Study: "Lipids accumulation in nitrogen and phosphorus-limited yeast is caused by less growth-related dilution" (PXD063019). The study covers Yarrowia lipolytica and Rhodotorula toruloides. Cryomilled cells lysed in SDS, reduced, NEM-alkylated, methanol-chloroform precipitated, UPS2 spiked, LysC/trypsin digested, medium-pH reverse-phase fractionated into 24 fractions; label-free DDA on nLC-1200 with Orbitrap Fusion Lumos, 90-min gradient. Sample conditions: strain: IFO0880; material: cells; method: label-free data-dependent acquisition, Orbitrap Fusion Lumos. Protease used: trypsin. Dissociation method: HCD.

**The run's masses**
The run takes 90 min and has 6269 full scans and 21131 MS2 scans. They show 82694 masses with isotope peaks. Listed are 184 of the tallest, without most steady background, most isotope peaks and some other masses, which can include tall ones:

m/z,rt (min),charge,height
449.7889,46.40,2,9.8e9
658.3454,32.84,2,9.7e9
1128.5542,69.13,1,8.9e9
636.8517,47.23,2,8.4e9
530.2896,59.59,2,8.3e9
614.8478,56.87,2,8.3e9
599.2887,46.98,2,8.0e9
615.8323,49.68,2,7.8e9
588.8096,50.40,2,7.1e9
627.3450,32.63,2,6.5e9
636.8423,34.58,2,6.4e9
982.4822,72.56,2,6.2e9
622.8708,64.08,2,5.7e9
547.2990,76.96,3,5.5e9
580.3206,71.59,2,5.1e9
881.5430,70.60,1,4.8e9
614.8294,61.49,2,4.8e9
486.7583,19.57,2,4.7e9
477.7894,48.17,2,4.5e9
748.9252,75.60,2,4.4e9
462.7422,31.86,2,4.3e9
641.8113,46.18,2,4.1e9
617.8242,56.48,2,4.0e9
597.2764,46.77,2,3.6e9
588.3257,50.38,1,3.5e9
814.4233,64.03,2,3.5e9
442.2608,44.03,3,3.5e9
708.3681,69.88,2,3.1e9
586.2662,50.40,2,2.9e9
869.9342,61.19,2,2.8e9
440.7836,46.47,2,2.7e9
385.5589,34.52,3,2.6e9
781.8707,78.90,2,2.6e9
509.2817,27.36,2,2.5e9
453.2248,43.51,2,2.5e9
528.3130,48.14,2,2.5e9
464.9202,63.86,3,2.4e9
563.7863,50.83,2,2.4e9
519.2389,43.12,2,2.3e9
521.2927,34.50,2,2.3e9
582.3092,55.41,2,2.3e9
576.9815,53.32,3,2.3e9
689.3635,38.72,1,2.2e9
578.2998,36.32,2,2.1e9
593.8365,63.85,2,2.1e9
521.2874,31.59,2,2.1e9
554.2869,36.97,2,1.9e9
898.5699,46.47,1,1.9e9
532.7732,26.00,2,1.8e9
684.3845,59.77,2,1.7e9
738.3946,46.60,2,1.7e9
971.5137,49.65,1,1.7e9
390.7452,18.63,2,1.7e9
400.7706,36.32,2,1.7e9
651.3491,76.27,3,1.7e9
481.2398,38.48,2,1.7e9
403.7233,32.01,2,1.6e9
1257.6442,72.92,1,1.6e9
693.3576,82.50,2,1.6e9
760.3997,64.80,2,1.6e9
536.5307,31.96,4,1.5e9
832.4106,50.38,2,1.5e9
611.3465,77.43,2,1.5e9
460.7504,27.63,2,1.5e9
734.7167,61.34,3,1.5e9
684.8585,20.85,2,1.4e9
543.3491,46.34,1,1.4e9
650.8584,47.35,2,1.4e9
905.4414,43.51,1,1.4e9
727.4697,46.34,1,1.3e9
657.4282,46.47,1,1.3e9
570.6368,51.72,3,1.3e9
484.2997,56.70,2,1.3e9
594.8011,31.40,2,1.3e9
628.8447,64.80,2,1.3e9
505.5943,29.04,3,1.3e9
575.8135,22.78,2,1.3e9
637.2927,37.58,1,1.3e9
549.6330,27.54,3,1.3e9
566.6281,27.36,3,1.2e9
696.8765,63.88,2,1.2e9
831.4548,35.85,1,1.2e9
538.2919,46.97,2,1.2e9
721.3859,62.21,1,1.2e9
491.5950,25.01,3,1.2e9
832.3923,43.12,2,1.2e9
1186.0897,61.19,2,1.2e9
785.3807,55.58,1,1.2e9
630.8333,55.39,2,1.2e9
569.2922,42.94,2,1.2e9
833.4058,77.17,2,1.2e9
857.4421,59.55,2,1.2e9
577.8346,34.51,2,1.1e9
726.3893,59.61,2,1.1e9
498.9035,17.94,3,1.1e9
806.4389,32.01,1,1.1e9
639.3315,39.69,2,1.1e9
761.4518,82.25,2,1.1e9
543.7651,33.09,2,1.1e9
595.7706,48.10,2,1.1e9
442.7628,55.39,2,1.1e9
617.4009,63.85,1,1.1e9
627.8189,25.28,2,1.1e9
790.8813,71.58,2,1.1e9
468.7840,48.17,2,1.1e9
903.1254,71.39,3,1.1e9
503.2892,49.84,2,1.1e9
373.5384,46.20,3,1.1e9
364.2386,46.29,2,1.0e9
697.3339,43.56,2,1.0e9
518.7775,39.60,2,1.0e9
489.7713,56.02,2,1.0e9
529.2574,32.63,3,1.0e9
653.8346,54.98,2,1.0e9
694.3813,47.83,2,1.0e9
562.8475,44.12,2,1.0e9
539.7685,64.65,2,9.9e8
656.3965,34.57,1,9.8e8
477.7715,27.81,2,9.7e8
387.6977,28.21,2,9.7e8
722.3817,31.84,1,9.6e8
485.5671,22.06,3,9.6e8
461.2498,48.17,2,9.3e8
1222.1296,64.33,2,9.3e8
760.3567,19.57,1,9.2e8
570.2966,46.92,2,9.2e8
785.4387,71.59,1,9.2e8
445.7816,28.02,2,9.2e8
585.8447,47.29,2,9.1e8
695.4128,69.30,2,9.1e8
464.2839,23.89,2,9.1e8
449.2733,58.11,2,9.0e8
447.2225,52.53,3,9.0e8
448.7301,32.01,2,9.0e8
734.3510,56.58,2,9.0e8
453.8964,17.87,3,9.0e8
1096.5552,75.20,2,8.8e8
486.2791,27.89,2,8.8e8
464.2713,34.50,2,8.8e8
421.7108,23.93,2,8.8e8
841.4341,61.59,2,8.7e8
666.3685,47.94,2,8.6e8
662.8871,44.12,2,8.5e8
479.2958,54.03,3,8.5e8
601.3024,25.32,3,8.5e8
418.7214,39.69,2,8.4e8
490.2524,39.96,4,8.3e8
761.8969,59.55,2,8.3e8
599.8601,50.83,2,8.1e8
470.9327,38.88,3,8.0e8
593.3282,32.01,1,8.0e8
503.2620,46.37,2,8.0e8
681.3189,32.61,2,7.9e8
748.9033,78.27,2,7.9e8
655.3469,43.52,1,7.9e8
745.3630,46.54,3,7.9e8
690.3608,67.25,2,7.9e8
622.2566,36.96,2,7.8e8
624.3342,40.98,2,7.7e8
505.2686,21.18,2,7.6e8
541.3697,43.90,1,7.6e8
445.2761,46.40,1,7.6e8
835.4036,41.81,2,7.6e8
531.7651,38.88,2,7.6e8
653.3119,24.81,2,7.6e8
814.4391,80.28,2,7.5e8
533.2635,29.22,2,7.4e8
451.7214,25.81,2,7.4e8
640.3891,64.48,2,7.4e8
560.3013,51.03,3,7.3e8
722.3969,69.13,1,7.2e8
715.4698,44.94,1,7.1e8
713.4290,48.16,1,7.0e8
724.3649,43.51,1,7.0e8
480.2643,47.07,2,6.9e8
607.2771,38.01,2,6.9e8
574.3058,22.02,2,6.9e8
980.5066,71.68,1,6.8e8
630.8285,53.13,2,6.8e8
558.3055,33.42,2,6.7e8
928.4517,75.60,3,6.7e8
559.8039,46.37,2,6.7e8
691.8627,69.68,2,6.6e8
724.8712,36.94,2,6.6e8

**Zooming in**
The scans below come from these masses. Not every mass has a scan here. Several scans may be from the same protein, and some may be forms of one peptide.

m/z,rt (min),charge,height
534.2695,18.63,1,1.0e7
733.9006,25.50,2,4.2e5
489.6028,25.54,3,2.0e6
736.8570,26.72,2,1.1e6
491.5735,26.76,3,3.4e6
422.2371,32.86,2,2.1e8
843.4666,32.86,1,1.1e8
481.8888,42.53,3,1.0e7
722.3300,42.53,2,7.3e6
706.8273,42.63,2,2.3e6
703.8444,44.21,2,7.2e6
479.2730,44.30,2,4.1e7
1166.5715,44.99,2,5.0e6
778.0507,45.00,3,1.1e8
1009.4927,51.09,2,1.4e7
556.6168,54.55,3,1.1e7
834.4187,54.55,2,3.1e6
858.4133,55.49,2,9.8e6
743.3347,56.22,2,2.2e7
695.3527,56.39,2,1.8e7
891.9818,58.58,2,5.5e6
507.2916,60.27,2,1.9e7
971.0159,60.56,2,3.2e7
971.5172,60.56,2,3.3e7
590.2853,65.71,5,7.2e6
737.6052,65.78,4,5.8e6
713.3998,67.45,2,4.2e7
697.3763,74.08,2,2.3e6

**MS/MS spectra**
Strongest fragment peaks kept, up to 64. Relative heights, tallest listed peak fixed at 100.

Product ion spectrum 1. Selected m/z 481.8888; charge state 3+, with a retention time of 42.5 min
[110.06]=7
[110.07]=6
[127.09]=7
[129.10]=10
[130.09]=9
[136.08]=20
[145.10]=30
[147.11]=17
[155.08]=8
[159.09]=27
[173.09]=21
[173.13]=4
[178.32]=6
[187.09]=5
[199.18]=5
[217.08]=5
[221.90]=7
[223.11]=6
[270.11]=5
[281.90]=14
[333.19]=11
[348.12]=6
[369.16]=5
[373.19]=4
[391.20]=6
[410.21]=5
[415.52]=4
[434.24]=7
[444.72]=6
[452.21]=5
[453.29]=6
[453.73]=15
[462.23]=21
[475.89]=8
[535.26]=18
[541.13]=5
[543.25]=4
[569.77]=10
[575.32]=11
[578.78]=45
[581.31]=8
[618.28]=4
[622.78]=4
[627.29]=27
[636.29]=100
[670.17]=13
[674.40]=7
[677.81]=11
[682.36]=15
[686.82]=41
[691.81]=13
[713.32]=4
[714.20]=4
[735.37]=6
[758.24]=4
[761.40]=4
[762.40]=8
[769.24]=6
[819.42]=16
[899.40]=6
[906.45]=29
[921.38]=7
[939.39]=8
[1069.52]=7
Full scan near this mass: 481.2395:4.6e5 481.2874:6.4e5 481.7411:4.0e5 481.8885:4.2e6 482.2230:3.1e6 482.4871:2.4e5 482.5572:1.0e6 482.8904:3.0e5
Proposed sequence: ATDSYSHTFTWK
P(correct): 99%
From: AMP-activated protein kinase glycogen-binding domain-containing protein (AAT19DRAFT_14961, A0A2T0A9D1)
Peak assignments: 110.07 H immonium | 129.10 y1-H2O | 130.09 y1-NH3 | 136.08 Y immonium | 145.10 a2 | 147.11 y1 | 155.08 b2-H2O | 159.09 W immonium | 173.09 b2 | 217.08 TD internal | 270.11 b3-H2O | 333.19 y2 | 410.21 y6^2+ | 434.24 y3 | 444.72 y7-H2O^2+ | 453.73 y7^2+ | 475.89 precursor-H2O^3+ | 535.26 y8^2+ | 569.77 y9-H2O^2+ | 578.78 y9^2+ | 581.31 y4 | 627.29 y10-H2O^2+ | 636.29 y10^2+ | 677.81 y11-H2O^2+ | 682.36 y5 | 686.82 y11^2+ | 819.42 y6 | 906.45 y7 | 1069.52 y8

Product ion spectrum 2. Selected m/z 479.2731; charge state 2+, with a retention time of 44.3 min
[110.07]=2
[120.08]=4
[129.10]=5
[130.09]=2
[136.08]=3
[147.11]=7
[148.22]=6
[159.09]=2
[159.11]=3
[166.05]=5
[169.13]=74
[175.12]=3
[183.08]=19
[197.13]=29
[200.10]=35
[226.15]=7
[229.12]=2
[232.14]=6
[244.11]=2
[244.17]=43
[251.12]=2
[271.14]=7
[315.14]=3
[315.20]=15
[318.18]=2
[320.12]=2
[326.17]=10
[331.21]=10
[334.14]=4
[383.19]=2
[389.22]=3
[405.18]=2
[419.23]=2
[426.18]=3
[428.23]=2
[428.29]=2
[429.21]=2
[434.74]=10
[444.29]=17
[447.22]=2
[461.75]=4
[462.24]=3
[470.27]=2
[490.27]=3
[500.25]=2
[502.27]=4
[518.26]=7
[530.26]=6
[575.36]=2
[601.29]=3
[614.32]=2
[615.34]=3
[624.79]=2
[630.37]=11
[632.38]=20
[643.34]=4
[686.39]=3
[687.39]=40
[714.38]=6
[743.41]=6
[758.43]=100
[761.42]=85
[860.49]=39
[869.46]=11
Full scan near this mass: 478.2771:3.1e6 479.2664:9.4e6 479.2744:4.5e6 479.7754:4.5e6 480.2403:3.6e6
Proposed sequence: PVEGFIAPK
P(correct): 99%
From: AMP-activated protein kinase glycogen-binding domain-containing protein (AAT19DRAFT_14961, A0A2T0A9D1)
Peak assignments: 120.08 F immonium | 129.10 y1-H2O | 130.09 y1-NH3 | 147.11 y1 | 169.13 a2 | 197.13 b2 | 226.15 y2-H2O | 229.12 VE internal | 244.17 y2 | 315.20 y3 | 318.18 GFI internal | 326.17 b3 | 334.14 EGF internal | 383.19 b4 | 389.22 GFIA internal | 428.29 y4 | 447.22 EGFI internal | 470.27 precursor-H2O^2+ | 502.27 a5 | 530.26 b5 | 575.36 y5 | 632.38 y6 | 643.34 b6 | 686.39 a7 | 714.38 b7 | 743.41 y7-H2O | 761.42 y7 | 860.49 y8

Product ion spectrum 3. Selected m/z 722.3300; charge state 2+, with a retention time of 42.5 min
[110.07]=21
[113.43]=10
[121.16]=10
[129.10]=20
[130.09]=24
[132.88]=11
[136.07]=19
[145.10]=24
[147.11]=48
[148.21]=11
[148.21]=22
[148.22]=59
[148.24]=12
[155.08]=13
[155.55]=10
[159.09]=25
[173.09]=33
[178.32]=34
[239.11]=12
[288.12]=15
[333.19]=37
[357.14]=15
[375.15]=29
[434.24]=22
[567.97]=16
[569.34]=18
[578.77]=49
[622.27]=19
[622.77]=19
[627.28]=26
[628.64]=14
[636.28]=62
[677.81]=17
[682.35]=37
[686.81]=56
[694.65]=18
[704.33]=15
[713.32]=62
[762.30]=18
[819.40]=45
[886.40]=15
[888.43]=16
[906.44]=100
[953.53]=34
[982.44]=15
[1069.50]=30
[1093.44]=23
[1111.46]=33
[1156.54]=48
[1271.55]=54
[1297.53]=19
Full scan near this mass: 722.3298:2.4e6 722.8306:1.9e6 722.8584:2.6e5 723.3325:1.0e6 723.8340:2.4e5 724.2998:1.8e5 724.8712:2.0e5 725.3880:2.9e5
The same neutral mass as scan 1, in a different charge state and at about the same time. Shared peaks include that scan's y3, y5, y6, y7, y8, y9^2+, y10^2+ and y11^2+.
Proposed sequence: ATDSYSHTFTWK
P(correct): 99%
From: AMP-activated protein kinase glycogen-binding domain-containing protein (AAT19DRAFT_14961, A0A2T0A9D1)
Peak assignments: 110.07 H immonium | 129.10 y1-H2O | 130.09 y1-NH3 | 136.07 Y immonium | 145.10 a2 | 147.11 y1 | 155.08 b2-H2O | 159.09 W immonium | 173.09 b2 | 239.11 HT internal | 288.12 b3 | 333.19 y2 | 357.14 b4-H2O | 375.15 b4 | 434.24 y3 | 578.77 y9^2+ | 627.28 y10-H2O^2+ | 636.28 y10^2+ | 677.81 y11-H2O^2+ | 682.35 y5 | 686.81 y11^2+ | 713.32 precursor-H2O^2+ | 762.30 b7 | 819.40 y6 | 888.43 y7-H2O | 906.44 y7 | 1069.50 y8 | 1093.44 b10-H2O | 1111.46 b10 | 1156.54 y9 | 1271.55 y10 | 1297.53 b11

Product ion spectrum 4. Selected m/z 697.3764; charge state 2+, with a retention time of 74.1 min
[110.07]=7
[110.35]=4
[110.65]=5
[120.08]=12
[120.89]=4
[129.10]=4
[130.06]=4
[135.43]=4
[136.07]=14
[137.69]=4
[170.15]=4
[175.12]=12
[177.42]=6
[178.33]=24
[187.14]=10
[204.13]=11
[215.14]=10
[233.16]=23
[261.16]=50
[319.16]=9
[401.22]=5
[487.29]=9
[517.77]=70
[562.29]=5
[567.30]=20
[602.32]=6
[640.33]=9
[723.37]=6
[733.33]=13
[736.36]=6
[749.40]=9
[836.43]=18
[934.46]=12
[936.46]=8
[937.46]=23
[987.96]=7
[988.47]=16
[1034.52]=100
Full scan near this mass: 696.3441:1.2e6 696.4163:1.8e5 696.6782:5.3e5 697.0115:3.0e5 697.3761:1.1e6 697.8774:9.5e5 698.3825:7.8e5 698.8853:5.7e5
Proposed sequence: LFVPTSFDGAIAR
P(correct): 99%
From: Nucleoporin Nup120/160-domain containing protein (FGENESH: predicted gene_9.395, A0A0K3CJT4)
Peak assignments: 120.08 F immonium | 175.12 y1 | 233.16 a2 | 261.16 b2 | 487.29 y5 | 517.77 y10^2+ | 567.30 y11^2+ | 602.32 y6 | 749.40 y7 | 836.43 y8 | 937.46 y9 | 1034.52 y10

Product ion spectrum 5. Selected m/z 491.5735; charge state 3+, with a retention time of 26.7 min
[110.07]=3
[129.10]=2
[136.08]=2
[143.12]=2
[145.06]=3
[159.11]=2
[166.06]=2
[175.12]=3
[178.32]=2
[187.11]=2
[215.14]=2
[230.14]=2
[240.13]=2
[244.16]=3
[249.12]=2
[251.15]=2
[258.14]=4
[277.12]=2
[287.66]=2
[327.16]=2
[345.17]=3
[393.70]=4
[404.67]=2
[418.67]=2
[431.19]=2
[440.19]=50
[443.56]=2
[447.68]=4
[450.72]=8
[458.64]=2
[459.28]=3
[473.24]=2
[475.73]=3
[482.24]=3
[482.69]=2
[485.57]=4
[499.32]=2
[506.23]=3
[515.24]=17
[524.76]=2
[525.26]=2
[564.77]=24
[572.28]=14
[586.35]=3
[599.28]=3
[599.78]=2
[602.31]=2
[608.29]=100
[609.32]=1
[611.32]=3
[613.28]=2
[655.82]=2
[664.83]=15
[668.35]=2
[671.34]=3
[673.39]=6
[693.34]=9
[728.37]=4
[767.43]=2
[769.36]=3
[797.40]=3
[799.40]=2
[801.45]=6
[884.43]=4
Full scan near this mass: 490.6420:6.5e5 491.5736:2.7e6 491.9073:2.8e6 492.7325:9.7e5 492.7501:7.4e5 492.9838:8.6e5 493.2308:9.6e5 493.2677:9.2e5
Proposed sequence: SGLSVENPDDQRR
P(correct): 99%
From: UBX domain-containing protein 1 (AAT19DRAFT_10963, A0A2S9ZYH1)
Peak assignments: 145.06 b2 | 159.11 SV-CO internal | 175.12 y1 | 187.11 SV internal | 230.14 y3^2+ | 240.13 b3-H2O | 258.14 b3 | 287.66 y4^2+ | 327.16 b4-H2O | 345.17 b4 | 393.70 y6^2+ | 450.72 y7^2+ | 459.28 y3 | 485.57 precursor-H2O^3+ | 506.23 y8-H2O^2+ | 515.24 y8^2+ | 564.77 y9^2+ | 599.28 y10-H2O^2+ | 599.78 y10-NH3^2+ | 608.29 y10^2+ | 655.82 y11-H2O^2+ | 664.83 y11^2+ | 693.34 y12^2+ | 769.36 y6-NH3

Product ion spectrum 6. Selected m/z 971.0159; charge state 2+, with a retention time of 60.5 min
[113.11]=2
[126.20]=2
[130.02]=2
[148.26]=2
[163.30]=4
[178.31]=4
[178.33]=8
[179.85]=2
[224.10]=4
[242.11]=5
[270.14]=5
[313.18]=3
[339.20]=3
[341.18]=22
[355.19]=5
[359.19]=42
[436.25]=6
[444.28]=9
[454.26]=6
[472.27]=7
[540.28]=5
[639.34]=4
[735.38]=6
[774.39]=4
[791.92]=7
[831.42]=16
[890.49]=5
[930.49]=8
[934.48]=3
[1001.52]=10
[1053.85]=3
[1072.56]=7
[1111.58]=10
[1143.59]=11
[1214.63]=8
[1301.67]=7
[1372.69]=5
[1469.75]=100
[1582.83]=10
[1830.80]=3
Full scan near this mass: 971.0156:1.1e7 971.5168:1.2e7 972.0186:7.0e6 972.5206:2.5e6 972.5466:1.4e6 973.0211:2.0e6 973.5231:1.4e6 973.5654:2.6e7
Proposed sequence: ASTVLPASAAAAVGATSGVPDK
P(correct): 99%
From: AMP-activated protein kinase glycogen-binding domain-containing protein (AAT19DRAFT_14961, A0A2T0A9D1)
Peak assignments: 242.11 b3-H2O | 313.18 AAAV internal | 341.18 b4-H2O | 359.19 b4 | 444.28 a5 | 454.26 b5-H2O | 472.27 b5 | 735.38 y17^2+ | 774.39 y8 | 791.92 y18^2+ | 831.42 y9 | 930.49 y10 | 1001.52 y11 | 1072.56 y12 | 1143.59 y13 | 1214.63 y14 | 1301.67 y15 | 1372.69 y16 | 1469.75 y17 | 1582.83 b19

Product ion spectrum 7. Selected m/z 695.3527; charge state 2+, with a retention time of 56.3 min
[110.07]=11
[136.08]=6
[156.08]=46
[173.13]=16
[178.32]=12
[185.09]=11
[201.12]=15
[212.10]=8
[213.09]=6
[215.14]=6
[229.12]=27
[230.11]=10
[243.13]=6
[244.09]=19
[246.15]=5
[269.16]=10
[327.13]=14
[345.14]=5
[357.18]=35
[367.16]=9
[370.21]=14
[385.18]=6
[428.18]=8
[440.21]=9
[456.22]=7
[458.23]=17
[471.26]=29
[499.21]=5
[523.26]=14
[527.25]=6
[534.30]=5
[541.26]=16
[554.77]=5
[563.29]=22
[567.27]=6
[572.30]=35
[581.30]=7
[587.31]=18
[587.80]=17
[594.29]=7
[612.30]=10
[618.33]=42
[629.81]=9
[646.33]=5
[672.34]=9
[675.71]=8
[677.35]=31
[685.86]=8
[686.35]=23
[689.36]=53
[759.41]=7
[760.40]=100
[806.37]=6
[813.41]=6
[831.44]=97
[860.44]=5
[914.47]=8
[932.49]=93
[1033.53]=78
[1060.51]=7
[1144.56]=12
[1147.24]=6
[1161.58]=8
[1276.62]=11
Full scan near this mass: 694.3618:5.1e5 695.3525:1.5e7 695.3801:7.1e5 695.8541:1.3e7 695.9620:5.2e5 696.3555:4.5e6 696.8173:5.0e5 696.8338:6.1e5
Proposed sequence: LDQTTAAAFTTLH
P(correct): 99%
From: Nucleoporin Nup120/160-domain containing protein (FGENESH: predicted gene_9.395, A0A0K3CJT4)
Peak assignments: 110.07 H immonium | 156.08 y1 | 201.12 a2 | 212.10 QT-H2O internal | 215.14 TL internal | 229.12 b2 | 230.11 QT internal | 244.09 DQ internal | 269.16 y2 | 357.18 b3 | 370.21 y3 | 440.21 b4-H2O | 458.23 b4 | 471.26 y4 | 541.26 b5-H2O | 572.30 y11-H2O^2+ | 581.30 y11^2+ | 612.30 b6-H2O | 618.33 y5 | 629.81 y12-H2O^2+ | 686.35 precursor-H2O^2+ | 689.36 y6 | 760.40 y7 | 831.44 y8 | 914.47 y9-H2O | 932.49 y9 | 1033.53 y10 | 1144.56 y11-NH3 | 1161.58 y11 | 1276.62 y12

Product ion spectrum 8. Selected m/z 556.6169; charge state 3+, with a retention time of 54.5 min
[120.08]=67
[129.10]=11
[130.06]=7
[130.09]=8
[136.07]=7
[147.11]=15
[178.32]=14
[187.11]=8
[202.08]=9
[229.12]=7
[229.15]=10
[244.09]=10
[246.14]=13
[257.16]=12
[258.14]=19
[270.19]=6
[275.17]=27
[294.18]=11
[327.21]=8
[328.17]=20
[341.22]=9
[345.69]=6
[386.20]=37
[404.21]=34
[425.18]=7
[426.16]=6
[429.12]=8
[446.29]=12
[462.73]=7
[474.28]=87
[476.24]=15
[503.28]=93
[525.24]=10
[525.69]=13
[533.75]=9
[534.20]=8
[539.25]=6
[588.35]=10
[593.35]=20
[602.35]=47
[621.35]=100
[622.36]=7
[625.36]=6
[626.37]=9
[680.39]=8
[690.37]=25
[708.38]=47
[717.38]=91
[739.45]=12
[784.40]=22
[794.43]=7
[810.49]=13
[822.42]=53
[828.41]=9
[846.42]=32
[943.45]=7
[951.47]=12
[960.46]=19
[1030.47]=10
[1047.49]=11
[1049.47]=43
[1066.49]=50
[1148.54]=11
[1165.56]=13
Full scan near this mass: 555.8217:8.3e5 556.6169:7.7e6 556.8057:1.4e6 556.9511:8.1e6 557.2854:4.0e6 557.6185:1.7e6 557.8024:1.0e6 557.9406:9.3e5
Proposed sequence: RLGFFSNEDVVEQK
P(correct): 99%
From: BY PROTMAP: gi|647394422|emb|CDR35651.1| RHTO0S01e04082g1_1 [Rhodosporidium toruloides] (FGENESH: predicted gene_10.176, A0A0K3CKK7)
Peak assignments: 120.08 F immonium | 129.10 y1-H2O | 130.09 y1-NH3 | 147.11 y1 | 202.08 SN internal | 229.12 VE internal | 244.09 NE internal | 257.16 y2-H2O | 258.14 y2-NH3 | 270.19 b2 | 275.17 y2 | 327.21 b3 | 345.69 b6-H2O^2+ | 386.20 y3-H2O | 404.21 y3 | 446.29 a4 | 474.28 b4 | 476.24 b8^2+ | 503.28 y4 | 525.24 b9-NH3^2+ | 533.75 b9^2+ | 593.35 a5 | 602.35 y5 | 621.35 b5 | 680.39 a6 | 690.37 b6-H2O | 708.38 b6 | 717.38 y6 | 794.43 a7 | 822.42 b7 | 828.41 y7-H2O | 846.42 y7 | 951.47 b8 | 960.46 y8 | 1030.47 y9-NH3 | 1047.49 y9 | 1049.47 b9-NH3 | 1066.49 b9 | 1148.54 b10-NH3 | 1165.56 b10

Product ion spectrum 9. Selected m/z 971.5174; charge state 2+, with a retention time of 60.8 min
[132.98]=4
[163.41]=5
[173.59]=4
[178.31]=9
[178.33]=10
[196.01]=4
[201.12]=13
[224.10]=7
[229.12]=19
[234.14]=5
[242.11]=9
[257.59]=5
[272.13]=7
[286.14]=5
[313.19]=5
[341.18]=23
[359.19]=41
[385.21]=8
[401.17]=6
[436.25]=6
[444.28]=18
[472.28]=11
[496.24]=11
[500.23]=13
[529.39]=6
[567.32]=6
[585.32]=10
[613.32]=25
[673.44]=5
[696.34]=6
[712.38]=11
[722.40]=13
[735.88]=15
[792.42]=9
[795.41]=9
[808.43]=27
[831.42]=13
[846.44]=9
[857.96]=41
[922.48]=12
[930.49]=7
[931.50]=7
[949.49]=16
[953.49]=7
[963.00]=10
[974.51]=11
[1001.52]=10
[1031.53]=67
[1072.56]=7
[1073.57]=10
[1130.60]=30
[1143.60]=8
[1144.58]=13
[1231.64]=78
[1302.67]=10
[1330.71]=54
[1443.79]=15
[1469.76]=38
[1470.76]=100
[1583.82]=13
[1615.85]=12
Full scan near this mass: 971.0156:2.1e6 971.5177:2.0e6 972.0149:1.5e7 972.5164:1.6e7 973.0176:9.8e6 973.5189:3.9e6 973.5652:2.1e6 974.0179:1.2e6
Proposed sequence: ASTVLPASAAAAVGATSGVPDK selected as M+1
P(correct): 90%
From: AMP-activated protein kinase glycogen-binding domain-containing protein (AAT19DRAFT_14961, A0A2T0A9D1)
Peak assignments: 242.11 b3-H2O | 341.18 b4-H2O | 359.19 b4 | 444.28 a5 | 472.28 b5 | 831.42 y9 | 930.49 y10 | 931.50 y10 isotope | 1001.52 y11 | 1072.56 y12 | 1143.60 y13 | 1469.76 y17 | 1470.76 y17 isotope

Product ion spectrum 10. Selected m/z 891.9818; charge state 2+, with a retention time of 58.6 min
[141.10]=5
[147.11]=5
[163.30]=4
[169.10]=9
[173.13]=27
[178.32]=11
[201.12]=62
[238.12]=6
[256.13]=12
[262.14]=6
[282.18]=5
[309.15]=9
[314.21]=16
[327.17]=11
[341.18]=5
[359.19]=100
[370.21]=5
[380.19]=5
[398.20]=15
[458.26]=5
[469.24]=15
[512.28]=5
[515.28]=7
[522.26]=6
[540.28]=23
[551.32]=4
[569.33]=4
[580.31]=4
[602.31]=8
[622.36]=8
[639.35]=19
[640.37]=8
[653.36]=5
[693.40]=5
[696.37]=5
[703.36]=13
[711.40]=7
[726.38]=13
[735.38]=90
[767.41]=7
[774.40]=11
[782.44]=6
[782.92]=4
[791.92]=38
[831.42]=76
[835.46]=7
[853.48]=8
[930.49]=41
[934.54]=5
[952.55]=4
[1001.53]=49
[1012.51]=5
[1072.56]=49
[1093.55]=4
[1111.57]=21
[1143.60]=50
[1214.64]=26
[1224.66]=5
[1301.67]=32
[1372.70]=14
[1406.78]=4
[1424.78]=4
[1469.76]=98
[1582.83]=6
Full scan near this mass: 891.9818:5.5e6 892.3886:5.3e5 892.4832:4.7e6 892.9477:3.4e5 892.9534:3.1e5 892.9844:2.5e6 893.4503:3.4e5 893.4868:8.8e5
Compared with scan 6, this peptide measures about 158.07 Da lighter. The peaks in common include that scan's y12, y13, y14, y15, y16, y17, y17^2+ and y18^2+. Shifted by that mass: that scan's b4 to 201.12 (b2 here), b5 to 314.21 (b3 here), b19 to 1424.78 (b17 here).
Proposed sequence: TVLPASAAAAVGATSGVPDK
P(correct): 99%
From: AMP-activated protein kinase glycogen-binding domain-containing protein (AAT19DRAFT_14961, A0A2T0A9D1)
Peak assignments: 141.10 PA-CO internal | 147.11 y1 | 169.10 PA internal | 173.13 a2 | 201.12 b2 | 238.12 PAS-H2O internal | 256.13 PAS internal | 262.14 y2 | 282.18 LPA internal | 314.21 b3 | 327.17 PASA internal | 341.18 y3-H2O | 359.19 y3 | 398.20 PASAA internal | 458.26 y4 | 469.24 PASAAA internal | 515.28 y5 | 551.32 b6-H2O | 569.33 b6 | 602.31 y6 | 622.36 b7-H2O | 640.37 b7 | 693.40 b8-H2O | 703.36 y7 | 711.40 b8 | 726.38 y17-H2O^2+ | 735.38 y17^2+ | 774.40 y8 | 782.44 b9 | 782.92 y18-H2O^2+ | 791.92 y18^2+ | 831.42 y9 | 835.46 b10-H2O | 853.48 b10 | 930.49 y10 | 934.54 b11-H2O | 952.55 b11 | 1001.53 y11 | 1072.56 y12 | 1143.60 y13 | 1214.64 y14 | 1301.67 y15 | 1372.70 y16 | 1424.78 b17 | 1469.76 y17 | 1582.83 y18

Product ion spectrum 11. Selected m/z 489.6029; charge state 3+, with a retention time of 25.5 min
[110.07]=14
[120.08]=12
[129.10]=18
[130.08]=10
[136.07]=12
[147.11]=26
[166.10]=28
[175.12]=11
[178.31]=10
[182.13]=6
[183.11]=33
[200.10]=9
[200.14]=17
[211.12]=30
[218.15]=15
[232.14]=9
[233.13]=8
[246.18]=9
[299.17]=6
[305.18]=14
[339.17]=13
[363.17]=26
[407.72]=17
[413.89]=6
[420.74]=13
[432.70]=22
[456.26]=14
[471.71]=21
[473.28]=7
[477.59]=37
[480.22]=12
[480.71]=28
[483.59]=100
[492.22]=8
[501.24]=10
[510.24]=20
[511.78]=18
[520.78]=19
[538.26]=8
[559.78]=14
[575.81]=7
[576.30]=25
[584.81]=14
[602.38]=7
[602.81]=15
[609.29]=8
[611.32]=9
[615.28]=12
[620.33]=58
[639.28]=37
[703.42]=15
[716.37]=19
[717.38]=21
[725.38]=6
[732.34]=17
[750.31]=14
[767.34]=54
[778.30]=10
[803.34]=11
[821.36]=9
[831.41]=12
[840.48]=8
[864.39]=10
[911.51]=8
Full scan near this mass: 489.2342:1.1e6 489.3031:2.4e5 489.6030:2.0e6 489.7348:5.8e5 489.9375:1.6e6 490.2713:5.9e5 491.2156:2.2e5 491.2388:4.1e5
Proposed sequence: QVAQEAHTTAVIAK
P(correct): 99%
From: AMP-activated protein kinase glycogen-binding domain-containing protein (AAT19DRAFT_14961, A0A2T0A9D1)
Peak assignments: 110.07 H immonium | 129.10 y1-H2O | 130.08 y1-NH3 | 147.11 y1 | 200.10 AQ internal | 200.14 a2 | 218.15 y2 | 299.17 b3 | 413.89 y12^3+ | 420.74 y8^2+ | 456.26 y9^2+ | 483.59 precursor-H2O^3+ | 510.24 b10-H2O^2+ | 511.78 y10-H2O^2+ | 520.78 y10^2+ | 538.26 b5-H2O | 559.78 b11-H2O^2+ | 575.81 y11-H2O^2+ | 576.30 y11-NH3^2+ | 584.81 y11^2+ | 602.38 y6 | 609.29 b6-H2O | 611.32 y12-H2O^2+ | 620.33 y12^2+ | 703.42 y7 | 840.48 y8 | 911.51 y9

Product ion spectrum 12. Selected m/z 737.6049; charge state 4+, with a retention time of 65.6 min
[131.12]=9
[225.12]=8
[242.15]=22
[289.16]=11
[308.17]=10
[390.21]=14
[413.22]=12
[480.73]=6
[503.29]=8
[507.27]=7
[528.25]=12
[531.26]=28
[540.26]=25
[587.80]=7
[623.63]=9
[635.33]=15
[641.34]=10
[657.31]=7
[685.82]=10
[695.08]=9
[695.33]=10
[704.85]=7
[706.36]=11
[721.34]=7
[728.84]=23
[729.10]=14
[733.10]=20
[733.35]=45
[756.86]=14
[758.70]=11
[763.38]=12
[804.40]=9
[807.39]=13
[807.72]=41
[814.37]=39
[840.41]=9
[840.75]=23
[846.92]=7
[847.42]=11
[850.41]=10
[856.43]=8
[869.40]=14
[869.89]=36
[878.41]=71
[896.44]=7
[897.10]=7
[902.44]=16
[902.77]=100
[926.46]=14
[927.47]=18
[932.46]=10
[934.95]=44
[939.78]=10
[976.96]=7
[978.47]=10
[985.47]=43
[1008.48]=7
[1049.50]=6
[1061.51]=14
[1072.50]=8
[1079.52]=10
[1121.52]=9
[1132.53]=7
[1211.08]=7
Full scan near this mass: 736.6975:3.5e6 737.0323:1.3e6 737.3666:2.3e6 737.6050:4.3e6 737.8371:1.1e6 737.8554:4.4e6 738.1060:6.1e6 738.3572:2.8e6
Proposed sequence: AVHAQQAGSQTLQDAAHTAEQYLDHTR
P(correct): 99%
From: AMP-activated protein kinase glycogen-binding domain-containing protein (AAT19DRAFT_14961, A0A2T0A9D1)
Peak assignments: 242.15 LQ internal | 308.17 b3 | 413.22 y3 | 480.73 b10-H2O^2+ | 507.27 b5 | 528.25 y4 | 531.26 y8^2+ | 540.26 b11^2+ | 587.80 b12-H2O^2+ | 623.63 y16^3+ | 635.33 b6 | 641.34 y5 | 657.31 y17^3+ | 685.82 y11^2+ | 695.08 y25^4+ | 695.33 y25^4+ isotope | 706.36 b7 | 721.34 y12^2+ | 733.10 precursor-H2O^4+ | 733.35 precursor-NH3^4+ | 756.86 y13^2+ | 763.38 b8 | 804.40 y6 | 807.39 b23^3+ | 814.37 y14^2+ | 850.41 b9 | 869.40 y15-H2O^2+ | 869.89 y15-NH3^2+ | 878.41 y15^2+ | 932.46 y7 | 934.95 y16^2+ | 976.96 y17-NH3^2+ | 978.47 b10 | 985.47 y17^2+ | 1008.48 b20^2+ | 1049.50 y18^2+ | 1072.50 b21^2+ | 1079.52 b11 | 1121.52 y20^2+ | 1132.53 y9

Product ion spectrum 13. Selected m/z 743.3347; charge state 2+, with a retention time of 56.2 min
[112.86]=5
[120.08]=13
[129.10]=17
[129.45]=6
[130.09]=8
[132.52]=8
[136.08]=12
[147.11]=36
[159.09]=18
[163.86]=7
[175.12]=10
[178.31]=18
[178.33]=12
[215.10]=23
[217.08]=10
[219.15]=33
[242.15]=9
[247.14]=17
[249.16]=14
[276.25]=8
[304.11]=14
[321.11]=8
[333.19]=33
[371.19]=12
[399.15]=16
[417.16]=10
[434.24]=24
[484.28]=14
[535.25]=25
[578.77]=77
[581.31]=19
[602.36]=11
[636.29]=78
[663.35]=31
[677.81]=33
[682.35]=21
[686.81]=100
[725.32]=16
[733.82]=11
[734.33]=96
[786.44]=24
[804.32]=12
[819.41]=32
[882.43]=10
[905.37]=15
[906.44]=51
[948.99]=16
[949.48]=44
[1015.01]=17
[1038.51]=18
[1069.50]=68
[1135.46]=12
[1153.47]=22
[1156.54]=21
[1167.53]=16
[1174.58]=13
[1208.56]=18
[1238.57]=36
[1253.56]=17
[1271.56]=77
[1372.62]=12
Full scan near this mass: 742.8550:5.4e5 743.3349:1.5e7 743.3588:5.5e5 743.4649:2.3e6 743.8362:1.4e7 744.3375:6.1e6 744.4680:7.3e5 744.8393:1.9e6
Compared with scan 3, this peptide measures about 42.01 Da heavier. Shared peaks include that scan's y6, y7, y8, y9, y9^2+, y10, y10^2+ and y11^2+. Moved by the same mass: scan 3's b2 to 215.10, b4 to 417.16, b7 to 804.32, b10 to 1153.47.
Proposed sequence: (+42.01)-ATDSYSHTFTWK
P(correct): 99%
From: AMP-activated protein kinase glycogen-binding domain-containing protein (AAT19DRAFT_14961, A0A2T0A9D1)
Peak assignments: 120.08 F immonium | 129.10 y1-H2O | 130.09 y1-NH3 | 136.08 Y immonium | 147.11 y1 | 159.09 W immonium | 215.10 b2 | 217.08 TD internal | 304.11 TDS internal | 333.19 y2 | 399.15 b4-H2O | 417.16 b4 | 434.24 y3 | 535.25 y8^2+ | 578.77 y9^2+ | 581.31 y4 | 636.29 y10^2+ | 677.81 y11-H2O^2+ | 682.35 y5 | 686.81 y11^2+ | 734.33 precursor-H2O^2+ | 804.32 b7 | 819.41 y6 | 905.37 b8 | 906.44 y7 | 1069.50 y8 | 1135.46 b10-H2O | 1153.47 b10 | 1156.54 y9 | 1253.56 y10-H2O | 1271.56 y10 | 1372.62 y11

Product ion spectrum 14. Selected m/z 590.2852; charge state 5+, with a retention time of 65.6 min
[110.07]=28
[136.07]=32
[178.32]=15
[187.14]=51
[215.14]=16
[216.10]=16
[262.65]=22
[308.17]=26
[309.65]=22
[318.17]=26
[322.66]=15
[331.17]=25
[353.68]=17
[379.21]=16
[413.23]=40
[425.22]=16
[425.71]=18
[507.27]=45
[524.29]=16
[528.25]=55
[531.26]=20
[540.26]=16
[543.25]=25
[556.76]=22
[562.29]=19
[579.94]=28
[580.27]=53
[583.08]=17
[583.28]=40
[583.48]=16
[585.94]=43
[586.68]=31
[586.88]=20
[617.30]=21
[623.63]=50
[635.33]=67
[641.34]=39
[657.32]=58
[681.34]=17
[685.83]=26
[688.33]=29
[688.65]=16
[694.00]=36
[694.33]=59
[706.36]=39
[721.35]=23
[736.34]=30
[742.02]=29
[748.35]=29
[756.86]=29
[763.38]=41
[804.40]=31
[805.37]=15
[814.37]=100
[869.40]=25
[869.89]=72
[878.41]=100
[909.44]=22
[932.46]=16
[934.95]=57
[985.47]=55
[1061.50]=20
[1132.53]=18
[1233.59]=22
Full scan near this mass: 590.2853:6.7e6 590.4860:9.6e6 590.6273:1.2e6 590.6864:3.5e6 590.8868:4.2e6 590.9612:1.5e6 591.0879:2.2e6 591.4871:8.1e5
Same neutral mass as scan 12, in a different charge state and at about the same time. The peaks in common include that scan's y12^2+, y13^2+, y14^2+, y15^2+, y16^2+, y16^3+, y17^2+ and y17^3+.
Proposed sequence: AVHAQQAGSQTLQDAAHTAEQYLDHTR
P(correct): 99%
From: AMP-activated protein kinase glycogen-binding domain-containing protein (AAT19DRAFT_14961, A0A2T0A9D1)
Peak assignments: 110.07 H immonium | 136.07 Y immonium | 187.14 TL-CO internal | 215.14 TL internal | 216.10 SQ internal | 308.17 b3 | 309.65 b6-NH3^2+ | 318.17 b6^2+ | 353.68 b7^2+ | 379.21 b4 | 413.23 y3 | 425.71 b9^2+ | 507.27 b5 | 528.25 y4 | 531.26 y8^2+ | 540.26 b11^2+ | 543.25 y14^3+ | 585.94 y15^3+ | 586.68 precursor-H2O^5+ | 586.88 precursor-NH3^5+ | 617.30 y10^2+ | 623.63 y16^3+ | 635.33 b6 | 641.34 y5 | 657.32 y17^3+ | 685.83 y11^2+ | 706.36 b7 | 721.35 y12^2+ | 748.35 y13-NH3^2+ | 756.86 y13^2+ | 763.38 b8 | 804.40 y6 | 805.37 y14-H2O^2+ | 814.37 y14^2+ | 869.40 y15-H2O^2+ | 869.89 y15-NH3^2+ | 878.41 y15^2+ | 932.46 y7 | 934.95 y16^2+ | 985.47 y17^2+ | 1061.50 y8 | 1132.53 y9 | 1233.59 y10

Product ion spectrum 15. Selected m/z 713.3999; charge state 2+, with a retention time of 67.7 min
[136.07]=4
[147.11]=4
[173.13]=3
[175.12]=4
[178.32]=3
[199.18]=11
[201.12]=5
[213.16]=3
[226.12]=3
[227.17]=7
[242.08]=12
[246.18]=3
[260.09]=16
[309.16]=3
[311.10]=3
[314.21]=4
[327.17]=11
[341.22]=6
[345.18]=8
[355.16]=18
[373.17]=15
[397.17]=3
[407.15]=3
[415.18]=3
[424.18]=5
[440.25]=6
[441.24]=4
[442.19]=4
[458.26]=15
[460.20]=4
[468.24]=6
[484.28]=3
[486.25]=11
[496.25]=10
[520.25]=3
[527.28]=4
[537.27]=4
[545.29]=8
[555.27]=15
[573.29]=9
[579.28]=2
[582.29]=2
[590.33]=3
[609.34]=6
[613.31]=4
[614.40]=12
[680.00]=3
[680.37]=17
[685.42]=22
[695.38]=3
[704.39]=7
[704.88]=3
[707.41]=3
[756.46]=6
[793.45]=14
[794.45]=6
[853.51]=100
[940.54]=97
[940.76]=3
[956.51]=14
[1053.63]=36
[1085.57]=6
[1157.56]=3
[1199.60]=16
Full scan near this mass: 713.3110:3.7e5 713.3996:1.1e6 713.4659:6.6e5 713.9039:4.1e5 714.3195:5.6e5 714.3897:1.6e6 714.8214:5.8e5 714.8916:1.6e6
Proposed sequence: N(+0.98)GSLLSPAPQTLVK
P(correct): 98%
From: Nucleoporin Nup120/160-domain containing protein (FGENESH: predicted gene_9.395, A0A0K3CJT4)
Peak assignments: 147.11 y1 | 173.13 SL-CO internal | 199.18 LL-CO internal | 201.12 SL internal | 213.16 LV internal | 226.12 PQ internal | 227.17 LL internal | 242.08 b3-H2O | 246.18 y2 | 260.09 b3 | 309.16 PQT-H2O internal | 314.21 SLL internal | 327.17 PQT internal | 345.18 a4 | 355.16 b4-H2O | 373.17 b4 | 440.25 PQTL internal | 458.26 a5 | 468.24 b5-H2O | 486.25 b5 | 545.29 a6 | 555.27 b6-H2O | 573.29 b6 | 685.42 y6 | 704.39 precursor-H2O^2+ | 704.88 precursor-NH3^2+ | 756.46 y7 | 853.51 y8 | 940.54 y9 | 1053.63 y10

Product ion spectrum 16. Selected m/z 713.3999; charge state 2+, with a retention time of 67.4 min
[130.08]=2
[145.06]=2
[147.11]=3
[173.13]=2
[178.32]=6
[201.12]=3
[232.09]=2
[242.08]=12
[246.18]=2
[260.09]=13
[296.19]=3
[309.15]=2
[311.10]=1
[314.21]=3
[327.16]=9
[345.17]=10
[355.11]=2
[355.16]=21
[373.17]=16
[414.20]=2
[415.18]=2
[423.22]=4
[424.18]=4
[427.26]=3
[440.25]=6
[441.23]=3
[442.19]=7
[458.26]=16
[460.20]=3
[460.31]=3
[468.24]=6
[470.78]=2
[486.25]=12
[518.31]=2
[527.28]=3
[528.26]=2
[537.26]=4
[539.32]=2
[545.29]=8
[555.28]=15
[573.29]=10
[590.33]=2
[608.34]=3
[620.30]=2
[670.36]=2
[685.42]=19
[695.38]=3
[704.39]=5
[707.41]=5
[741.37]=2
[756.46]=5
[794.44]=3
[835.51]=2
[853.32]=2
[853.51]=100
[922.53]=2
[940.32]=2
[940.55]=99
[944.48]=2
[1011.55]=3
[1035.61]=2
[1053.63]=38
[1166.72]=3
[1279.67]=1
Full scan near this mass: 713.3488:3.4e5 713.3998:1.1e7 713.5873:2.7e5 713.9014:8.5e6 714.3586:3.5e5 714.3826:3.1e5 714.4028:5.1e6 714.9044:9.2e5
Same precursor as scan 15 and at about the same time. Shared peaks include scan 15's b6, y1, y2, y6, y7, y8, y9 and y10.
Proposed sequence: N(+0.98)GSLLSPAPQTLVK
P(correct): 98%
From: Nucleoporin Nup120/160-domain containing protein (FGENESH: predicted gene_9.395, A0A0K3CJT4)
Peak assignments: 130.08 y1-NH3 | 145.06 a2 | 147.11 y1 | 173.13 SL-CO internal | 201.12 SL internal | 232.09 a3 | 242.08 b3-H2O | 246.18 y2 | 260.09 b3 | 296.19 SLL-H2O internal | 309.15 PQT-H2O internal | 314.21 SLL internal | 327.16 PQT internal | 345.17 a4 | 355.16 b4-H2O | 373.17 b4 | 427.26 y8^2+ | 440.25 PQTL internal | 458.26 a5 | 460.31 y4 | 468.24 b5-H2O | 470.78 y9^2+ | 486.25 b5 | 518.31 y10-H2O^2+ | 539.32 PQTLV internal | 545.29 a6 | 555.28 b6-H2O | 573.29 b6 | 608.34 PAPQTL internal | 685.42 y6 | 704.39 precursor-H2O^2+ | 741.37 b8 | 756.46 y7 | 835.51 y8-H2O | 853.51 y8 | 922.53 y9-H2O | 940.55 y9 | 1035.61 y10-H2O | 1053.63 y10 | 1166.72 y11 | 1279.67 b13

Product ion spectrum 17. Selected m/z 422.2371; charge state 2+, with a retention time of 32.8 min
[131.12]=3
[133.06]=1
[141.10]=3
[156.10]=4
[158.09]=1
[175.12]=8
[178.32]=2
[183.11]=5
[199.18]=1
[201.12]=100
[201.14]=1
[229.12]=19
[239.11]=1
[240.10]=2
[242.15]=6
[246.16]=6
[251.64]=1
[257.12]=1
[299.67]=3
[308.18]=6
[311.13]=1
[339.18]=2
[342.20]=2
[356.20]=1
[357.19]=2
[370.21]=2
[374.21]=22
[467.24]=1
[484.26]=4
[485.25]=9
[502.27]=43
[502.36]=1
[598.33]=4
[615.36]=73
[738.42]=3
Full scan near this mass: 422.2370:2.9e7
Proposed sequence: DILQQAR
P(correct): 99%
From: UBX domain-containing protein 1 (AAT19DRAFT_10963, A0A2S9ZYH1)
Peak assignments: 158.09 y1-NH3 | 175.12 y1 | 201.12 a2 | 229.12 b2 | 242.15 LQ internal | 246.16 y2 | 251.64 y4^2+ | 257.12 QQ internal | 299.67 y5-NH3^2+ | 308.18 y5^2+ | 342.20 b3 | 356.20 y3-H2O | 357.19 y3-NH3 | 370.21 LQQ internal | 374.21 y3 | 484.26 y4-H2O | 485.25 y4-NH3 | 502.27 y4 | 615.36 y5

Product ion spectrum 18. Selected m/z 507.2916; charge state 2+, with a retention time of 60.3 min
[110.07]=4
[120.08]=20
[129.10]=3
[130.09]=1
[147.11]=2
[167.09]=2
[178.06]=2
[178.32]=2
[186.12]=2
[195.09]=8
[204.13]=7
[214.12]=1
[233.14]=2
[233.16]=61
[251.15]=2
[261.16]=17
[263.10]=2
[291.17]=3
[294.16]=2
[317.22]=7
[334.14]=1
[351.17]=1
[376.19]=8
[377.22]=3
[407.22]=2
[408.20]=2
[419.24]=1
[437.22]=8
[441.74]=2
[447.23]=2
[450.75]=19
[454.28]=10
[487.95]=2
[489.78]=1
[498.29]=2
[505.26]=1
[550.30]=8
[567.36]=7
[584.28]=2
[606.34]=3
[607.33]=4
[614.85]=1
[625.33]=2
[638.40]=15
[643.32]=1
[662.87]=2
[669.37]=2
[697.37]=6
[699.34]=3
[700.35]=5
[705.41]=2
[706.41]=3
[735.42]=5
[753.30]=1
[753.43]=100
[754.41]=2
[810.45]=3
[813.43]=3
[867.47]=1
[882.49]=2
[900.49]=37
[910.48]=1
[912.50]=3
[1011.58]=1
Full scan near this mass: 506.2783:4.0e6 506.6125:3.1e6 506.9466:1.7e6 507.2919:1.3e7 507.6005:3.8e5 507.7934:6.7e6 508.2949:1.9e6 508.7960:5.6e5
Proposed sequence: LFDALHLGK
P(correct): 99%
From: AMP-activated protein kinase glycogen-binding domain-containing protein (AAT19DRAFT_14961, A0A2T0A9D1)
Peak assignments: 110.07 H immonium | 120.08 F immonium | 129.10 y1-H2O | 130.09 y1-NH3 | 147.11 y1 | 186.12 y2-H2O | 204.13 y2 | 233.16 a2 | 251.15 LH internal | 261.16 b2 | 263.10 FD internal | 317.22 y3 | 334.14 FDA internal | 376.19 b3 | 377.22 y7^2+ | 437.22 DALH internal | 441.74 y8-H2O^2+ | 447.23 b4 | 450.75 y8^2+ | 454.28 y4 | 498.29 precursor-H2O^2+ | 567.36 y5 | 638.40 y6 | 697.37 b6 | 735.42 y7-H2O | 753.43 y7 | 810.45 b7 | 867.47 b8 | 882.49 y8-H2O | 900.49 y8
Looks chimeric with: GHVNVVVIGHVDSGK [z=3] - 195.09 b2 | 291.17 y3 | 294.16 b3 | 408.20 b4 | 505.26 y5 | 606.34 b6 | 699.34 y7 | 705.41 b7

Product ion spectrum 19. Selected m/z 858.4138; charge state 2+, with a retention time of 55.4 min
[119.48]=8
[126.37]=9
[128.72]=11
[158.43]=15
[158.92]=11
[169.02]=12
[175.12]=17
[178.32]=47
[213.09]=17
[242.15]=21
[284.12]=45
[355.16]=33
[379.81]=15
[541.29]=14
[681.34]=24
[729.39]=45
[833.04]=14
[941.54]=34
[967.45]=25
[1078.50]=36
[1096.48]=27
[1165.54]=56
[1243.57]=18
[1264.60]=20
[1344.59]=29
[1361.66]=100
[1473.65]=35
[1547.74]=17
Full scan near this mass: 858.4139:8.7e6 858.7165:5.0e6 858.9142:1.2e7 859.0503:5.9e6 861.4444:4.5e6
Proposed sequence: APDAPVSGEVQFEVDR
P(correct): 90%
From: UBX domain-containing protein 1 (AAT19DRAFT_10963, A0A2S9ZYH1)
Peak assignments: 175.12 y1 | 213.09 PD internal | 284.12 b3 | 355.16 b4 | 681.34 y12^2+ | 1078.50 y9 | 1165.54 y10 | 1264.60 y11 | 1361.66 y12 | 1547.74 y14

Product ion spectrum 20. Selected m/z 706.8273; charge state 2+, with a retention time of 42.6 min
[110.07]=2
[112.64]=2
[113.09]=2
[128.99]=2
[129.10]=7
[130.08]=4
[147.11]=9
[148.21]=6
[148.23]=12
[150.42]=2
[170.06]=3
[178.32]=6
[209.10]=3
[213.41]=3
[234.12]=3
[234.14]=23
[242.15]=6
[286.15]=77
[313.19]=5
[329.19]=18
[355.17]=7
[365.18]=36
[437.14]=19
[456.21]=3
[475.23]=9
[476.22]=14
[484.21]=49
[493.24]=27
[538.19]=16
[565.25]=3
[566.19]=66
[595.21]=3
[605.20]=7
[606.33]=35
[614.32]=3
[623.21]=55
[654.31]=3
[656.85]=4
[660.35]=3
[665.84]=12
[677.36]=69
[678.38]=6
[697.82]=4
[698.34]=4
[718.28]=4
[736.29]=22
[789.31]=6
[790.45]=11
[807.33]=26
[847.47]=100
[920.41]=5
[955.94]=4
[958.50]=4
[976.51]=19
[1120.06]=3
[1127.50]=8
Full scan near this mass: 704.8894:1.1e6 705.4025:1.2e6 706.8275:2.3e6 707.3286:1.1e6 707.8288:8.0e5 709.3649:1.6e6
Proposed sequence: REC(+47.98)EGLALQMSK
P(correct): 85%
Close rivals: another sequence or form 15%
From: BY PROTMAP: gi|647394422|emb|CDR35651.1| RHTO0S01e04082g1_1 [Rhodosporidium toruloides] (FGENESH: predicted gene_10.176, A0A0K3CKK7)
Peak assignments: 129.10 y1-H2O | 130.08 y1-NH3 | 147.11 y1 | 234.14 y2 | 242.15 LQ internal | 286.15 b2 | 313.19 ALQ internal | 365.18 y3 | 437.14 b3 | 475.23 y4-H2O | 476.22 y4-NH3 | 493.24 y4 | 538.19 a4 | 566.19 b4 | 595.21 a5 | 605.20 b5-H2O | 606.33 y5 | 623.21 b5 | 677.36 y6 | 697.82 precursor-H2O^2+ | 718.28 b6-H2O | 736.29 b6 | 789.31 b7-H2O | 790.45 y7 | 807.33 b7 | 847.47 y8 | 920.41 b8 | 958.50 y9-H2O | 976.51 y9 | 1127.50 y10

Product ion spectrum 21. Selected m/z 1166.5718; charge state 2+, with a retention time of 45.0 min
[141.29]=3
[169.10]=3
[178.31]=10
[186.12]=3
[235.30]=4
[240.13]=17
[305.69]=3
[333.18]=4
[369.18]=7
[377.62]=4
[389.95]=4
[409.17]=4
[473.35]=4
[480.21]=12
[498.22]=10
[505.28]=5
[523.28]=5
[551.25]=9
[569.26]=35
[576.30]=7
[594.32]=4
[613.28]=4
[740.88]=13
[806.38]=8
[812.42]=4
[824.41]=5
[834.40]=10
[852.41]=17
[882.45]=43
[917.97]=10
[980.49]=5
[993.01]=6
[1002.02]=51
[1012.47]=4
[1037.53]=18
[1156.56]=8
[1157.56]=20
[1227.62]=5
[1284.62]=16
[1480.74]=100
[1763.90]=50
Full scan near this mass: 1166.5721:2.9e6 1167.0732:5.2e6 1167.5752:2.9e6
Proposed sequence: EEAPAAPSVPVGAGSEAHVTAAADK
P(correct): 90%
From: AMP-activated protein kinase glycogen-binding domain-containing protein (AAT19DRAFT_14961, A0A2T0A9D1)
Peak assignments: 169.10 AP internal | 240.13 APA internal | 333.18 y3 | 369.18 EAPA internal | 409.17 b4-H2O | 480.21 b5-H2O | 498.22 b5 | 551.25 b6-H2O | 569.26 b6 | 576.30 y6 | 740.88 y16^2+ | 812.42 y8 | 834.40 b9-H2O | 852.41 b9 | 882.45 y19^2+ | 917.97 y20^2+ | 993.01 y22-H2O^2+ | 1002.02 y22^2+ | 1037.53 y23^2+ | 1156.56 y12 | 1157.56 precursor-H2O^2+ | 1284.62 y14 | 1480.74 y16 | 1763.90 y19

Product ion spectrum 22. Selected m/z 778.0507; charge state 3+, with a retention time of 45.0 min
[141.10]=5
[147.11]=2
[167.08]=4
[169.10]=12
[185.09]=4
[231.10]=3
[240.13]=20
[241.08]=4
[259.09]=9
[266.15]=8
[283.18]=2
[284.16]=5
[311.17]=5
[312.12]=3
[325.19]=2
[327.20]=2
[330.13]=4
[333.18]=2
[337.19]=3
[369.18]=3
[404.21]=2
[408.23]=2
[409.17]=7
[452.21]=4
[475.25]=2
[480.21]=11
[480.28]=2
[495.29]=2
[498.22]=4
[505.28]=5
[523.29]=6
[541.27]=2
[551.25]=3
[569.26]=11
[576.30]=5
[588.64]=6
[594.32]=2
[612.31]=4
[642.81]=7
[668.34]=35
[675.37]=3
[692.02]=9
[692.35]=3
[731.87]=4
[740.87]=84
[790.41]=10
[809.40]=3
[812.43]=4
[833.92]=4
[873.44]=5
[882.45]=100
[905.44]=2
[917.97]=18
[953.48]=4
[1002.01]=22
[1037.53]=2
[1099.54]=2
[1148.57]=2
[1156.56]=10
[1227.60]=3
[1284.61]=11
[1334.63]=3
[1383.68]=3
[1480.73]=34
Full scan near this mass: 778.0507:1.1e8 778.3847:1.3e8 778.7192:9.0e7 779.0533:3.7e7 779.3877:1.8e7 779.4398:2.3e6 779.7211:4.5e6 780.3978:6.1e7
The same neutral mass as scan 21, at another charge and at about the same time. The peaks in common include that scan's y12, y14, y16, y16^2+, y19^2+, y20^2+, y22^2+ and y23^2+.
Proposed sequence: EEAPAAPSVPVGAGSEAHVTAAADK
P(correct): 99%
From: AMP-activated protein kinase glycogen-binding domain-containing protein (AAT19DRAFT_14961, A0A2T0A9D1)
Peak assignments: 141.10 AP-CO internal | 147.11 y1 | 167.08 PS-H2O internal | 169.10 AP internal | 185.09 PS internal | 231.10 a2 | 240.13 APA internal | 241.08 b2-H2O | 259.09 b2 | 266.15 PSV-H2O internal | 284.16 PSV internal | 311.17 APAA internal | 312.12 b3-H2O | 325.19 PVGA internal | 330.13 b3 | 333.18 y3 | 337.19 PAAP internal | 369.18 EAPA internal | 404.21 y4 | 409.17 b4-H2O | 475.25 y5 | 480.21 b5-H2O | 480.28 PSVPV internal | 498.22 b5 | 523.29 PAAPSV internal | 541.27 y11-H2O^2+ | 551.25 b6-H2O | 569.26 b6 | 576.30 y6 | 642.81 y14^2+ | 668.34 y22^3+ | 675.37 y7 | 692.02 y23^3+ | 692.35 y15^2+ | 731.87 y16-H2O^2+ | 740.87 y16^2+ | 790.41 y17^2+ | 812.43 y8 | 833.92 y18^2+ | 873.44 y19-H2O^2+ | 882.45 y19^2+ | 917.97 y20^2+ | 953.48 y21^2+ | 1002.01 y22^2+ | 1037.53 y23^2+ | 1099.54 y11 | 1156.56 y12 | 1227.60 y13 | 1284.61 y14 | 1383.68 y15 | 1480.73 y16

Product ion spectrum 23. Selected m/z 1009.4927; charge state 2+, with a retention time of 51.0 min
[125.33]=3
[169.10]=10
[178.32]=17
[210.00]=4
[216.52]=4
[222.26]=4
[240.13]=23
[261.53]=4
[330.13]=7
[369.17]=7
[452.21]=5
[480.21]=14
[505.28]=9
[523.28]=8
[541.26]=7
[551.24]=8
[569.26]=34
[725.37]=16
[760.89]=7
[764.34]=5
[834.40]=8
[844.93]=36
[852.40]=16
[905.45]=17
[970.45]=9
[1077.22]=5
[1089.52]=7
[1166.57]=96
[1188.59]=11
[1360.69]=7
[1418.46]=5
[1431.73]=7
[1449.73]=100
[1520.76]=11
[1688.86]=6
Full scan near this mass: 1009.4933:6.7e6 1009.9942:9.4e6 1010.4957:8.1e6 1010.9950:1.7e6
Against scan 21, this peptide measures about 314.16 Da lighter. Recurring here: that scan's b6 and b9. Moved by the same mass, divided by the ion's charge: that scan's y14 to 970.45 (y11 here), y16 to 1166.57 (y13 here), y19 to 1449.73 (y16 here), y19^2+ to 725.37 (y16^2+ here), y20^2+ to 760.89 (y17^2+ here).
Proposed sequence: EEAPAAPSVPVGAGSEAHVTAA
P(correct): 60%
Close rivals: another sequence or form 40%
From: AMP-activated protein kinase glycogen-binding domain-containing protein (AAT19DRAFT_14961, A0A2T0A9D1), if the peptide is right
Peak assignments: 169.10 AP internal | 240.13 APA internal | 330.13 b3 | 369.17 EAPA internal | 480.21 b5-H2O | 523.28 PAAPSV internal | 541.26 a6 | 551.24 b6-H2O | 569.26 b6 | 725.37 y16^2+ | 760.89 y17^2+ | 834.40 b9-H2O | 844.93 y19^2+ | 852.40 b9 | 970.45 y11 | 1166.57 y13 | 1431.73 y16-H2O | 1449.73 y16 | 1520.76 y17 | 1688.86 y19

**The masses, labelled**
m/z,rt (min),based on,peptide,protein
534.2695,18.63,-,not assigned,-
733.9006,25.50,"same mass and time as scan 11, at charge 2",QVAQEAHTTAVIAK,AMP-activated protein kinase glycogen-binding domain-containing protein (A0A2T0A9D1)
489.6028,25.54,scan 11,QVAQEAHTTAVIAK,AMP-activated protein kinase glycogen-binding domain-containing protein (A0A2T0A9D1)
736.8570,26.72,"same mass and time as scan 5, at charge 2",SGLSVENPDDQRR,UBX domain-containing protein 1 (A0A2S9ZYH1)
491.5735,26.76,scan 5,SGLSVENPDDQRR,UBX domain-containing protein 1 (A0A2S9ZYH1)
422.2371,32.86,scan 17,DILQQAR,UBX domain-containing protein 1 (A0A2S9ZYH1)
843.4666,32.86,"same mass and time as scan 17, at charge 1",DILQQAR,UBX domain-containing protein 1 (A0A2S9ZYH1)
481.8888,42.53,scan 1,ATDSYSHTFTWK,AMP-activated protein kinase glycogen-binding domain-containing protein (A0A2T0A9D1)
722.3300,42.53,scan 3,ATDSYSHTFTWK,AMP-activated protein kinase glycogen-binding domain-containing protein (A0A2T0A9D1)
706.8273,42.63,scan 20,REC(+47.98)EGLALQMSK,BY PROTMAP: gi|647394422|emb|CDR35651.1| RHTO0S01e04082g1_1 [Rhodosporidium toruloides] (A0A0K3CKK7)
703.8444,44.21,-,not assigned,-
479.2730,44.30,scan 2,PVEGFIAPK,AMP-activated protein kinase glycogen-binding domain-containing protein (A0A2T0A9D1)
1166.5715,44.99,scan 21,EEAPAAPSVPVGAGSEAHVTAAADK,AMP-activated protein kinase glycogen-binding domain-containing protein (A0A2T0A9D1)
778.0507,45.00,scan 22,EEAPAAPSVPVGAGSEAHVTAAADK,AMP-activated protein kinase glycogen-binding domain-containing protein (A0A2T0A9D1)
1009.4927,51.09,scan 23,EEAPAAPSVPVGAGSEAHVTAA (uncertain),"AMP-activated protein kinase glycogen-binding domain-containing protein (A0A2T0A9D1), if the peptide is right"
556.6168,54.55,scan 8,RLGFFSNEDVVEQK,BY PROTMAP: gi|647394422|emb|CDR35651.1| RHTO0S01e04082g1_1 [Rhodosporidium toruloides] (A0A0K3CKK7)
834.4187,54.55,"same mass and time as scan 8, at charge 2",RLGFFSNEDVVEQK,BY PROTMAP: gi|647394422|emb|CDR35651.1| RHTO0S01e04082g1_1 [Rhodosporidium toruloides] (A0A0K3CKK7)
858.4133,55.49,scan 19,APDAPVSGEVQFEVDR,UBX domain-containing protein 1 (A0A2S9ZYH1)
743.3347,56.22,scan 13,(+42.01)-ATDSYSHTFTWK,AMP-activated protein kinase glycogen-binding domain-containing protein (A0A2T0A9D1)
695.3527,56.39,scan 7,LDQTTAAAFTTLH,Nucleoporin Nup120/160-domain containing protein (A0A0K3CJT4)
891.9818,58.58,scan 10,TVLPASAAAAVGATSGVPDK,AMP-activated protein kinase glycogen-binding domain-containing protein (A0A2T0A9D1)
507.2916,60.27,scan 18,LFDALHLGK,AMP-activated protein kinase glycogen-binding domain-containing protein (A0A2T0A9D1)
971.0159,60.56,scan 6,ASTVLPASAAAAVGATSGVPDK,AMP-activated protein kinase glycogen-binding domain-containing protein (A0A2T0A9D1)
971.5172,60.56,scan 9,ASTVLPASAAAAVGATSGVPDK selected as M+1,AMP-activated protein kinase glycogen-binding domain-containing protein (A0A2T0A9D1)
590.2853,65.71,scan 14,AVHAQQAGSQTLQDAAHTAEQYLDHTR,AMP-activated protein kinase glycogen-binding domain-containing protein (A0A2T0A9D1)
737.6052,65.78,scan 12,AVHAQQAGSQTLQDAAHTAEQYLDHTR,AMP-activated protein kinase glycogen-binding domain-containing protein (A0A2T0A9D1)
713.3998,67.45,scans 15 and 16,N(+0.98)GSLLSPAPQTLVK,Nucleoporin Nup120/160-domain containing protein (A0A0K3CJT4)
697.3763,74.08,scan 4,LFVPTSFDGAIAR,Nucleoporin Nup120/160-domain containing protein (A0A0K3CJT4)

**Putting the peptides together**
- Scans 1, 2, 3, 6, 9, 10, 11, 12, 13, 14, 18, 21 and 22: 8 peptides of AMP-activated protein kinase glycogen-binding domain-containing protein (AAT19DRAFT_14961, A0A2T0A9D1). These scans cover residues 2-13, 258-271, 329-353, 362-370, 408-434, 459-467 and 477-498 of its 760 residues. Scan 23 may belong here too.
- Scans 4, 7, 15 and 16: 3 peptides of Nucleoporin Nup120/160-domain containing protein (FGENESH: predicted gene_9.395, A0A0K3CJT4). These scans cover residues 406-419, 894-906 and 1115-1127 of its 1580 residues.
- Scans 5, 17 and 19: 3 peptides of UBX domain-containing protein 1 (AAT19DRAFT_10963, A0A2S9ZYH1). These scans cover residues 170-182, 191-197 and 368-383 of its 481 residues.
- Scans 8 and 20: 2 peptides of BY PROTMAP: gi|647394422|emb|CDR35651.1| RHTO0S01e04082g1_1 [Rhodosporidium toruloides] (FGENESH: predicted gene_10.176, A0A0K3CKK7). These scans cover residues 429-440 and 905-918 of its 1089 residues.